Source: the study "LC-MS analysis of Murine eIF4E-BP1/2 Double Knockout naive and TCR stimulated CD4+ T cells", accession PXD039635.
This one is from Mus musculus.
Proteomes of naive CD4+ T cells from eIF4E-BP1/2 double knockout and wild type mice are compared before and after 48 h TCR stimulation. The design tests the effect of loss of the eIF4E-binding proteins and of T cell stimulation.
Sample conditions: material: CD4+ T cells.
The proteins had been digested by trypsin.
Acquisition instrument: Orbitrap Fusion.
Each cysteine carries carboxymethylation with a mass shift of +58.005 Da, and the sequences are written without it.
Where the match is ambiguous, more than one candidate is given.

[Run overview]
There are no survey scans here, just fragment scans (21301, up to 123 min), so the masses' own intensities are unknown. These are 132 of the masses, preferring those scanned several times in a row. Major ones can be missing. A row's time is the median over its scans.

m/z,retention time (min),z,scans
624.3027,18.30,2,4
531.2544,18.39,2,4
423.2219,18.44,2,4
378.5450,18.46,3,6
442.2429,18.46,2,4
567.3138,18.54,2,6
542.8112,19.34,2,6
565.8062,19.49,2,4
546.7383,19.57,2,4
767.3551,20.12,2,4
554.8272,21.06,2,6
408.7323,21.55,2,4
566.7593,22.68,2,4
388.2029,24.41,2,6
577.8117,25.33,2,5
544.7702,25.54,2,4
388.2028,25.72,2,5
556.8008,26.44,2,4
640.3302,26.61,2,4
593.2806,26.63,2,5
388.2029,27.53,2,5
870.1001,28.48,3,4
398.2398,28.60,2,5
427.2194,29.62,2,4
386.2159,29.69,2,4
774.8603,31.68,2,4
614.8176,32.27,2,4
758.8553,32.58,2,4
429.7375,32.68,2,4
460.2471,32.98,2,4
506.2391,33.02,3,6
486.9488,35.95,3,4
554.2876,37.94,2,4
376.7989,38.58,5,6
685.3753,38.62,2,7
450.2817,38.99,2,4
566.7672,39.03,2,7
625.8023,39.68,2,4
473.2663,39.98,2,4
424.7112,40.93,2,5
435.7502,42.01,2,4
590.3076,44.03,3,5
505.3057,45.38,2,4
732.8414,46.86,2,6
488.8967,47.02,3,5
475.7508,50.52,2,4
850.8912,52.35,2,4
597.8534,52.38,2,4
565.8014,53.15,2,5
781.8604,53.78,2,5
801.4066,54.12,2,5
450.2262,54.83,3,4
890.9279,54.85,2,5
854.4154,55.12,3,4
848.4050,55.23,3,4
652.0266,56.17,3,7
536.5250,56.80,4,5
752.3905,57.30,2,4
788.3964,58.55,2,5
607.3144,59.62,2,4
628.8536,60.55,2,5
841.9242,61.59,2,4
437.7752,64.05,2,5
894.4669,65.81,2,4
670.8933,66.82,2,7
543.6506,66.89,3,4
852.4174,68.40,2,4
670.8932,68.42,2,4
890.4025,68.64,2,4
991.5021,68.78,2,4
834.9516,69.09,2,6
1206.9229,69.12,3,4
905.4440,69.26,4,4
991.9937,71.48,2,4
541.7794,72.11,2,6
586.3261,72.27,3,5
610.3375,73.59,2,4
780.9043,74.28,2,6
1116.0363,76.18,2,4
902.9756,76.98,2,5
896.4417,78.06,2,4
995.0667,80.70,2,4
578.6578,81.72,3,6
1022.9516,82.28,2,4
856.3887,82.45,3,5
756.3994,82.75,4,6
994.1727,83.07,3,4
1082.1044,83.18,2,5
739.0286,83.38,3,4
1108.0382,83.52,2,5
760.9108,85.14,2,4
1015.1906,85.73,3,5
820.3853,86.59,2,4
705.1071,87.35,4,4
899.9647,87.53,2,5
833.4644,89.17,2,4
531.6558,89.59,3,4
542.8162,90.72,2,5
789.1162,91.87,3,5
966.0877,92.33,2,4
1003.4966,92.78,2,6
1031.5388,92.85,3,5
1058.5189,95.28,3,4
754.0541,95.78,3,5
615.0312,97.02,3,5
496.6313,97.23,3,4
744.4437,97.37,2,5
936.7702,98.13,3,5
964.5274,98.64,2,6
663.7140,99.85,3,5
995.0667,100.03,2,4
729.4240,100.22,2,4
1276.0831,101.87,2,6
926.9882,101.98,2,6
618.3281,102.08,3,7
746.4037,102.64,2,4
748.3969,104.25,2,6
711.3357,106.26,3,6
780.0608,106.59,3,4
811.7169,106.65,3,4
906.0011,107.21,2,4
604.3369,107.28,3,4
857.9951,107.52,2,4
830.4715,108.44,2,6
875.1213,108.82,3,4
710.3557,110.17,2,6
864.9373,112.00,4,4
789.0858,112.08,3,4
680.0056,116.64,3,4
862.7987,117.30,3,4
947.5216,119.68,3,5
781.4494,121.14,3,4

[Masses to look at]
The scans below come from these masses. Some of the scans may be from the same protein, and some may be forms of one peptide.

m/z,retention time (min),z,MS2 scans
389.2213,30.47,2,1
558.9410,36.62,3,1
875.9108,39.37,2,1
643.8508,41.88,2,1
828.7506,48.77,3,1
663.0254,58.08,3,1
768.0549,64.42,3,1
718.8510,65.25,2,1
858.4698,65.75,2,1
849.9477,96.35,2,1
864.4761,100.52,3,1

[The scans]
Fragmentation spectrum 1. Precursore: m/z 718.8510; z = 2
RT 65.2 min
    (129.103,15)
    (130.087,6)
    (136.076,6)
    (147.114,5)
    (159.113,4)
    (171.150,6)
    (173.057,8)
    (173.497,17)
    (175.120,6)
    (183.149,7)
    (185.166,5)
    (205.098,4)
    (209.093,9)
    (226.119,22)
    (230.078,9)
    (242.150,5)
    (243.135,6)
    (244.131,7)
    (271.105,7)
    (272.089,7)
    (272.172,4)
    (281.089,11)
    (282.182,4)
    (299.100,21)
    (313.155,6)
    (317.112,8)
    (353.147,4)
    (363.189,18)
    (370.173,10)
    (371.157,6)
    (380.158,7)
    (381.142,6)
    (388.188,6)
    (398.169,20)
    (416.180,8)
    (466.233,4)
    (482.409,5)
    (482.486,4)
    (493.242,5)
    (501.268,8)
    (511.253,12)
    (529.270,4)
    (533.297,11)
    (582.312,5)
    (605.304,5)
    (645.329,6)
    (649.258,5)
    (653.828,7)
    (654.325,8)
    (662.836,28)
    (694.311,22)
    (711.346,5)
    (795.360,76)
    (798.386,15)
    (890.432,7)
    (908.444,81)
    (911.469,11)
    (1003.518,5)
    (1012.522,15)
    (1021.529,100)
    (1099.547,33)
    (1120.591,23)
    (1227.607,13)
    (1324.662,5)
Fragment annotation:
147.11  y1 +K
363.19  y3 +TD
533.30  y5 +GL
694.31  y6 +C
795.36  y7 +T
908.44  y8 +L
1021.53  y9 +L
1120.59  y10 +V
173.06  b2 +GD
230.08  b3 +G
317.11  b4 +S
416.18  b5 +V
529.27  b6 +L
129.10  y1-18
130.09  y1-17
244.13  y2-18
890.43  y8-18
1003.52  y9-18
299.10  b4-18
398.17  b5-18
511.25  b6-18
388.19  a5
501.27  a6
Possible sequences:
* GDGSVLLTCGLTDK [99%]
Probably co-isolated: IPQSTLSEFYPR (2+, m/z 719.37): y1 175.12, y2 272.17, y5 711.35, y6 798.39, y7 911.47, y8 1012.52, y9 1099.55, y10 1227.61, y11 1324.66

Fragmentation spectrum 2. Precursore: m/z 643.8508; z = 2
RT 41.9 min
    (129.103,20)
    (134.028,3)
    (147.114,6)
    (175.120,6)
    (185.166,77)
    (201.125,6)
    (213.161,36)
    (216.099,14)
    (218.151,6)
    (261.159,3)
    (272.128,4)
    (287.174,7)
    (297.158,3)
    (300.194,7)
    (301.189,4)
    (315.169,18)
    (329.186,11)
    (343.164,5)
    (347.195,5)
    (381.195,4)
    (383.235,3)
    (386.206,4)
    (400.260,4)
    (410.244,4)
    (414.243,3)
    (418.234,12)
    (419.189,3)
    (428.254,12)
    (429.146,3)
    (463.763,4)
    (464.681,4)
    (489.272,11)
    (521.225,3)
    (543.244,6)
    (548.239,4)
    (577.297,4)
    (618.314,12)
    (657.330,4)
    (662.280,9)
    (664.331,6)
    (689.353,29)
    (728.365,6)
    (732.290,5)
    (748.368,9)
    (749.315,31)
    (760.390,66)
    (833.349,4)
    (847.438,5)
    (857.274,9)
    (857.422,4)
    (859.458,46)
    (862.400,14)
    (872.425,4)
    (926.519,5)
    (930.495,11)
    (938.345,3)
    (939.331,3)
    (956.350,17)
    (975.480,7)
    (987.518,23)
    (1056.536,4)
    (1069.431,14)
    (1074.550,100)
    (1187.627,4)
Fragment annotation:
147.11  y1 +K
218.15  y2 +A
347.20  y3 +E
418.23  y4 +A
489.27  y5 +A
618.31  y6 +E
689.35  y7 +A
760.39  y8 +A
859.46  y9 +V
930.50  y10 +A
987.52  y11 +G
1074.55  y12 +S
1187.63  y13 +L
213.16  b2 +VL
300.19  b3 +S
428.25  b5 +GA
129.10  y1-18
201.13  y2-17
329.19  y3-18
1056.54  y12-18
410.24  b5-18
185.17  a2
400.26  a5
216.10  int SGA
272.13  int AAE
315.17  int SGAV
343.16  int AAEA
Possible sequences:
* VLSGAVAAEAAEAK [99%]

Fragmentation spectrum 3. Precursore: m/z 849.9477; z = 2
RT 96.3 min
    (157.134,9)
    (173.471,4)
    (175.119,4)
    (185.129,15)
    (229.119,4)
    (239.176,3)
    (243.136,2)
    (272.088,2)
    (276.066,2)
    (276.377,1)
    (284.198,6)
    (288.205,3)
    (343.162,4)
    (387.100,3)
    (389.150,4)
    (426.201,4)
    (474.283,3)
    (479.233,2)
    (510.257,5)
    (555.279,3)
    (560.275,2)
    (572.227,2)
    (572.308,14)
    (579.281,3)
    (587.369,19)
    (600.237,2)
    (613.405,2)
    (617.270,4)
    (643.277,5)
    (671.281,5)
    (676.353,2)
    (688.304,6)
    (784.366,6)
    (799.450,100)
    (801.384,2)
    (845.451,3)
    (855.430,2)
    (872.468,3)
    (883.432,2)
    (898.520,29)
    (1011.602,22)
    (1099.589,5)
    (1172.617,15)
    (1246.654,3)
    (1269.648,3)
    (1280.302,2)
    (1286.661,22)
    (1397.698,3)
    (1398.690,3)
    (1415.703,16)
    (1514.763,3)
Fragment annotation:
175.12  y1 +R
288.21  y2 +I
474.28  y3 +W
587.37  y4 +L
799.45  y6 +PD
898.52  y7 +V
1011.60  y8 +L
1172.62  y9 +C
1286.66  y10 +N
1415.70  y11 +E
1514.76  y12 +V
185.13  b2 +AL
284.20  b3 +V
688.30  b6 +ENC
801.38  b7 +L
1397.70  y11-18
1398.69  y11-17
510.26  b5-17
883.43  b8-17
157.13  a2
229.12  int VE
276.07  int NC
343.16  int VEN
389.15  int NCL
Possible sequences:
* ALVENCLVPDLWIR [99%]

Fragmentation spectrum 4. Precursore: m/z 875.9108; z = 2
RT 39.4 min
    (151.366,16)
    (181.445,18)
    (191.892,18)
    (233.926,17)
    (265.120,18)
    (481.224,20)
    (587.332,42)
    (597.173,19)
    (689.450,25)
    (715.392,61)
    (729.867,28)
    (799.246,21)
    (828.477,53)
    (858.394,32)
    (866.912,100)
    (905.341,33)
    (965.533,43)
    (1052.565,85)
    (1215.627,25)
Fragment annotation:
587.33  y5
715.39  y6 +Q
828.48  y7 +L
965.53  y8 +H
1052.57  y9 +S
1215.63  y10 +Y
729.87  y12^2+ +DQ
905.34  b7-18
265.12  a2
866.91  parent-18^2+
Possible sequences:
* EYDQYSHLQGNQLR [99%]

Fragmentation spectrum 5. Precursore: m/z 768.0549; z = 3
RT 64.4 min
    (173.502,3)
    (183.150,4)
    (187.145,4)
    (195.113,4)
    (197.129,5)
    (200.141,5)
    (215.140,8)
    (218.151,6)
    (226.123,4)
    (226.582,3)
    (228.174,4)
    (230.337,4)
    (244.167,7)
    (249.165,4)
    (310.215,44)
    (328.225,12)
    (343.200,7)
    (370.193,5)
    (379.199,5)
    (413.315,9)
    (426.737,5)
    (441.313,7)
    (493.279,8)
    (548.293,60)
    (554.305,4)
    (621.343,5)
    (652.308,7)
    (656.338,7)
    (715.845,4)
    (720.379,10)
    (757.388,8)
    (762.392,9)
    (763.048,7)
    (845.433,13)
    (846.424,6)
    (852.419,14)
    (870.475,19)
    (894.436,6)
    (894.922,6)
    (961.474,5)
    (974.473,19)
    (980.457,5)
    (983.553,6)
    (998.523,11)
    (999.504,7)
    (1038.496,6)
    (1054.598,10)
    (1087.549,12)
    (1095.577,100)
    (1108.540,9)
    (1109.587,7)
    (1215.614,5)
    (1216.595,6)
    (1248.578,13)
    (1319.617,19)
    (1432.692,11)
Fragment annotation:
218.15  y2 +AK
493.28  y4 +FQ
621.34  y5 +Q
845.43  y7 +SH
974.47  y8 +E
1087.55  y9 +I
1248.58  y10 +C
1319.62  y11 +A
1432.69  y12 +I
228.17  b2 +KV
343.20  b3 +D
656.34  b6 +GQQ
757.39  b7 +T
379.20  b7^2+
870.48  b8 +I
983.55  b9 +I
1054.60  b10 +A
1215.61  b11 +C
200.14  y2-18
370.19  b7-18^2+
426.74  b8-18^2+
720.38  b13-18^2+
762.39  parent-17^3+
310.22  int TII-18
328.23  int TII
Possible sequences:
* KVDGQQTIIACIESHQFQAK [99%]

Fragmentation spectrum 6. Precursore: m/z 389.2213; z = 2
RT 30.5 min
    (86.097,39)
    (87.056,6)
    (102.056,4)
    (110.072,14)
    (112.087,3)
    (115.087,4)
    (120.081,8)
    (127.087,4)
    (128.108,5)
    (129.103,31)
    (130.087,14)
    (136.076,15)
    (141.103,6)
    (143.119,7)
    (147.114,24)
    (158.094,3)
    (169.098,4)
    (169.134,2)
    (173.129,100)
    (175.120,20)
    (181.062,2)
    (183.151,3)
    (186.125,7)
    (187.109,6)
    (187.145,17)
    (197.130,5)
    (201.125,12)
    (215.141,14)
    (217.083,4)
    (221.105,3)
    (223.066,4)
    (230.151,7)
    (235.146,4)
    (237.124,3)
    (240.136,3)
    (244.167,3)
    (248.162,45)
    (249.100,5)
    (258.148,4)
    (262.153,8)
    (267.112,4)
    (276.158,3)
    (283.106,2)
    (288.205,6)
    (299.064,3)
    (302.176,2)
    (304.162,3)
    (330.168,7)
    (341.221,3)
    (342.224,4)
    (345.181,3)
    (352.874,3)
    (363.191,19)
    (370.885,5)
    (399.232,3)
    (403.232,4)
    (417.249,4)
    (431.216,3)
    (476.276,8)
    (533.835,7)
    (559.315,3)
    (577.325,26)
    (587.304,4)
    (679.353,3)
Fragment annotation:
147.11  y1 +K
248.16  y2 +T
363.19  y3 +D
476.28  y4 +L
577.33  y5 +T
201.13  b2 +SL
302.18  b3 +T
129.10  y1-18
130.09  y1-17
230.15  y2-18
345.18  y3-18
559.32  y5-18
173.13  a2
187.15  int LT-28
197.13  int LT-18
215.14  int LT
217.08  int DT
330.17  int TLD
431.22  int TLDT
86.10  imm(L/I)
Possible sequences:
* SLTLDTK [95%]

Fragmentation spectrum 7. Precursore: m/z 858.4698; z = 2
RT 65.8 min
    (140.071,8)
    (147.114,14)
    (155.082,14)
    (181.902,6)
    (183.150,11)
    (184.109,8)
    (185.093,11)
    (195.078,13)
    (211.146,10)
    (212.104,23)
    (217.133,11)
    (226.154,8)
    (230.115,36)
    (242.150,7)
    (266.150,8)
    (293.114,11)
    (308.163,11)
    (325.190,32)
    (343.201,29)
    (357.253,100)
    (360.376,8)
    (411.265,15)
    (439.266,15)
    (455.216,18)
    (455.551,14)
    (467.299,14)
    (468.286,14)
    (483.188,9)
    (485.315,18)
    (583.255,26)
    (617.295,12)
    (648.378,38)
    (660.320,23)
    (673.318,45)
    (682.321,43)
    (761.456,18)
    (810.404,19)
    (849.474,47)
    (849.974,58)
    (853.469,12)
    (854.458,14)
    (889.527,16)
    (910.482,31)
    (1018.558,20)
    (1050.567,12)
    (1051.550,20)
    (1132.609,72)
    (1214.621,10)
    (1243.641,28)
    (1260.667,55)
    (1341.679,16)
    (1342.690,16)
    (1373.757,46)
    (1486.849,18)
Fragment annotation:
147.11  y1 +K
357.25  y3 +PL
485.32  y4 +Q
648.38  y5 +Y
761.46  y6 +L
889.53  y7 +Q
1018.56  y8 +E
1132.61  y9 +N
1260.67  y10 +Q
1373.76  y11 +L
1486.85  y12 +L
230.12  b2 +QT
343.20  b3 +L
467.30  y4-18
468.29  y4-17
1243.64  y10-17
212.10  b2-18
325.19  b3-18
439.27  b4-17
810.40  b7-17
1050.57  b9-18
1051.55  b9-17
1214.62  b10-17
1341.68  b11-18
1342.69  b11-17
849.47  parent-18^2+
849.97  parent-17^2+
183.15  int PL-28
211.15  int PL
242.15  int LQ
Possible sequences:
* QTLLQNEQLYQPLK [99%]

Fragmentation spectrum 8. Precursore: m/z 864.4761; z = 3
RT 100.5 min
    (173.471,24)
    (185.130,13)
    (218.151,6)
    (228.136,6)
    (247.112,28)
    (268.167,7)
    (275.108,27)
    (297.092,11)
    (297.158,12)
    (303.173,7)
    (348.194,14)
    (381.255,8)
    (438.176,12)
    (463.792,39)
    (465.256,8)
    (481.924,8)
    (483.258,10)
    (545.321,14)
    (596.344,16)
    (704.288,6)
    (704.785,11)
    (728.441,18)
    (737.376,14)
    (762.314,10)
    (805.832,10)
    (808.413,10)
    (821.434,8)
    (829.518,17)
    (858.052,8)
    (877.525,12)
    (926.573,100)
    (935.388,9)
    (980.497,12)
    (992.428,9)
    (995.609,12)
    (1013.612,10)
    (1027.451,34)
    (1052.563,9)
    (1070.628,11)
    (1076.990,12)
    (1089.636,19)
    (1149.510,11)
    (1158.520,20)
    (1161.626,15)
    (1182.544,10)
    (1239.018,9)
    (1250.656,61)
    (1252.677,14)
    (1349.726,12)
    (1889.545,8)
Fragment annotation:
218.15  y2 +AK
829.52  y8
926.57  y9 +P
463.79  y9^2+
1089.64  y10 +Y
545.32  y10^2+
1250.66  y11 +C
1349.73  y12 +V
185.13  b2 +IA
348.19  b3 +Y
728.44  b7
1013.61  b10 +ATL
1070.63  b11 +G
995.61  b10-18
268.17  int PLG
297.16  int PAQ
381.26  int PLGL
483.26  int PAQSV
596.34  int PAQSVI
Possible sequences:
* IAYPLGLATLGATVCYPAQSVIIAK [90%]

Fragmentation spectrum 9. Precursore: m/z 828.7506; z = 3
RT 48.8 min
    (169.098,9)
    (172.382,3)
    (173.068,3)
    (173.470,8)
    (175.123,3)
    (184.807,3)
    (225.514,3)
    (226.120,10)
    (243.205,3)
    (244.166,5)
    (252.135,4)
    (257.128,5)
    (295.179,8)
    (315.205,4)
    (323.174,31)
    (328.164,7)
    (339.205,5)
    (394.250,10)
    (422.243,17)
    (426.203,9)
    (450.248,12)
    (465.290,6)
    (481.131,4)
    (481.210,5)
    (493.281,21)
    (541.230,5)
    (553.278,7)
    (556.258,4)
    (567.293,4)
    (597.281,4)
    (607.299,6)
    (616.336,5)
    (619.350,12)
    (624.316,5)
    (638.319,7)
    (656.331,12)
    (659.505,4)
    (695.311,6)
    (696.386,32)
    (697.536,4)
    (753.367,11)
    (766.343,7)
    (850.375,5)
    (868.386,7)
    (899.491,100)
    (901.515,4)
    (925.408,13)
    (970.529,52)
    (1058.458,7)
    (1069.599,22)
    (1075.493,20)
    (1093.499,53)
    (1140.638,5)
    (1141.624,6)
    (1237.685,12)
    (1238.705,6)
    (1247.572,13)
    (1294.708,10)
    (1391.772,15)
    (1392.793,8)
Fragment annotation:
244.17  y2 +PK
315.21  y3 +A
616.34  y6 +ATE
899.49  y9 +PSV
450.25  y9^2+
970.53  y10 +A
1069.60  y11 +V
1140.64  y12 +A
1237.69  y13 +P
619.35  y13^2+
1294.71  y14 +G
1391.77  y15 +P
696.39  y15^2+
257.13  b3 +QGA
328.16  b4 +A
553.28  b6 +PQ
624.32  b7 +A
753.37  b8 +E
868.39  b9 +N[Deamidated]
925.41  b10 +G
1093.50  b12 +PA
1247.57  b14 +PG
850.38  b9-18
1075.49  b12-18
169.10  int AP
226.12  int PQ
252.14  int PGP
323.17  int GPAP
339.21  int PAVA
422.24  int PGPAV
426.20  int PQAE
493.28  int PGPAVA
541.23  int PQAEN[Deamidated]
Possible sequences:
* QGAAPQAEN[Deamidated]GPAPGPAVAPSVATEAPK [98%]

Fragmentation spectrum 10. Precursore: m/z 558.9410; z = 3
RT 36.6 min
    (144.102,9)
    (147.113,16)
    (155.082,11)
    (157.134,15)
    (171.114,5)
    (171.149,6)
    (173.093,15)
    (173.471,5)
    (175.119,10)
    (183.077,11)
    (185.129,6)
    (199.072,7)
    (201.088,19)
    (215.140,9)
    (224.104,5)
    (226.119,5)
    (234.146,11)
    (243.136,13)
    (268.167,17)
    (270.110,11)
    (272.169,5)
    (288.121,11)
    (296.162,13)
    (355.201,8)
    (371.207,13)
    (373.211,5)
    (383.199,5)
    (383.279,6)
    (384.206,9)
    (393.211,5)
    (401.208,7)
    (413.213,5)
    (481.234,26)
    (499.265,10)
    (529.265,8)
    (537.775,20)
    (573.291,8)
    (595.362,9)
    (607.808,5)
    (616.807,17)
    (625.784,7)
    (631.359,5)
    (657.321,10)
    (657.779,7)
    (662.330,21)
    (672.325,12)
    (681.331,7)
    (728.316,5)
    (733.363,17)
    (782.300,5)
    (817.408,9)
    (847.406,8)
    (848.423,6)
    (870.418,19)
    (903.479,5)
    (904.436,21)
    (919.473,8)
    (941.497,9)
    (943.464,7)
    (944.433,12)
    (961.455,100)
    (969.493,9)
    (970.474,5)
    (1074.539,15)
Fragment annotation:
147.11  y1 +K
234.15  y2 +S
371.21  y3 +H
499.27  y4 +Q
662.33  y5 +Y
733.36  y6 +A
847.41  y7 +N
904.44  y8 +G
961.46  y9 +G
481.23  y9^2+
1074.54  y10 +I
537.78  y10^2+
573.29  y11^2+ +A
616.81  y12^2+ +S
681.33  y13^2+ +E
201.09  b2 +EA
944.43  y9-17
529.27  y10-17^2+
607.81  y12-18^2+
672.33  y13-18^2+
183.08  b2-18
296.16  b3-18
173.09  a2
157.13  int AI-28
171.11  int IG
185.13  int AI
215.14  int IE-28
243.14  int IE
270.11  int ESA-18
288.12  int ESA
401.21  int AIES
Possible sequences:
* EAIESAIGGNAYQHSK [99%]

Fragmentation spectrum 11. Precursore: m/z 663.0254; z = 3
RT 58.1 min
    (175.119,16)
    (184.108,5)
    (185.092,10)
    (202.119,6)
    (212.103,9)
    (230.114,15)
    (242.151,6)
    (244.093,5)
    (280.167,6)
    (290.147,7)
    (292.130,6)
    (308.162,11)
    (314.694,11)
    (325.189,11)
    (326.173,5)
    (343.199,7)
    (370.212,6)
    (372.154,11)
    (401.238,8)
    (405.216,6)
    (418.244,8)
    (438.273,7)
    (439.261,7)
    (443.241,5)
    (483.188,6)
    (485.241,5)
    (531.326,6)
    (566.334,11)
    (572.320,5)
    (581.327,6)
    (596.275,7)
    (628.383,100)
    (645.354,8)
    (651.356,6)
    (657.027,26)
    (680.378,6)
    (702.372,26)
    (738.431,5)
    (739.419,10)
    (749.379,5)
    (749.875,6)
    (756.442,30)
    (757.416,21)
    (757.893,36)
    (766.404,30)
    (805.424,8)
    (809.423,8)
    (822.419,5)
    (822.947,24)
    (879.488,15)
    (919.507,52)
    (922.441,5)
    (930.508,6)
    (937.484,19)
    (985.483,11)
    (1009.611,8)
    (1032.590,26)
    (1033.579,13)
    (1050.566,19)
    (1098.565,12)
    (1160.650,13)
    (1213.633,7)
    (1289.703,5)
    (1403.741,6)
Relative to scan 7, the neutral mass is about 271.13 Da heavier. Shared peaks include that scan's b2 and b3. Moved by the same mass: that scan's y1 to 418.24 (y3 here), y3 to 628.38 (y5 here), y4 to 756.44 (y6 here), y5 to 919.51 (y7 here), y6 to 1032.59 (y8 here).
Fragment annotation:
175.12  y1 +R
290.15  y2 +D
418.24  y3 +K
531.33  y4 +L
628.38  y5 +P
314.69  y5^2+
756.44  y6 +Q
919.51  y7 +Y
1032.59  y8 +L
1160.65  y9 +Q
1289.70  y10 +E
645.35  y10^2+
1403.74  y11 +N
702.37  y11^2+
766.40  y12^2+ +Q
822.95  y13^2+ +L
879.49  y14^2+ +L
230.11  b2 +QT
343.20  b3 +L
738.43  y6-18
739.42  y6-17
370.21  y6-17^2+
572.32  y9-17^2+
757.89  y12-17^2+
212.10  b2-18
325.19  b3-18
326.17  b3-17
438.27  b4-18
439.26  b4-17
566.33  b5-18
680.38  b6-18
809.42  b7-18
937.48  b8-18
1050.57  b9-18
1213.63  b10-18
202.12  a2
657.03  parent-18^3+
242.15  int LQ
244.09  int NE
292.13  int YQ
372.15  int QNE
405.22  int QLY
485.24  int LQNE
Possible sequences:
* QTLLQNEQLYQPLKDR [99%]

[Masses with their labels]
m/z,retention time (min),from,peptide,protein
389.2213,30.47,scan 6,SLTLDTK,Lta4h
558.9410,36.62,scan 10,EAIESAIGGNAYQHSK,Dynlt1
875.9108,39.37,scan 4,EYDQYSHLQGNQLR,Cd3g
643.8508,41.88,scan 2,VLSGAVAAEAAEAK,Sart3
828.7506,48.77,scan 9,QGAAPQAEN[Deamidated]GPAPGPAVAPSVATEAPK,Sart3
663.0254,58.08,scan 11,QTLLQNEQLYQPLKDR,Cd3g
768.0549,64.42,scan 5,KVDGQQTIIACIESHQFQAK,Capza2
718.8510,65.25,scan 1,GDGSVLLTCGLTDK,Cd3g
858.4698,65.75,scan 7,QTLLQNEQLYQPLK,Cd3g
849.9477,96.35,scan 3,ALVENCLVPDLWIR,Sart3
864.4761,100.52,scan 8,IAYPLGLATLGATVCYPAQSVIIAK,Apool

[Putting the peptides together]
- Scans 1, 4, 7 and 11: 4 peptides of T-cell surface glycoprotein CD3 gamma chain (Cd3g, P11942). These scans cover residues 38-51 and 151-180 of its 182 residues.
- Scans 2, 3 and 9: 3 peptides of Spliceosome associated factor 3, U4/U6 recycling protein (Sart3, Q9JLI8). These scans cover residues 38-51, 337-350 and 923-949 of its 962 residues.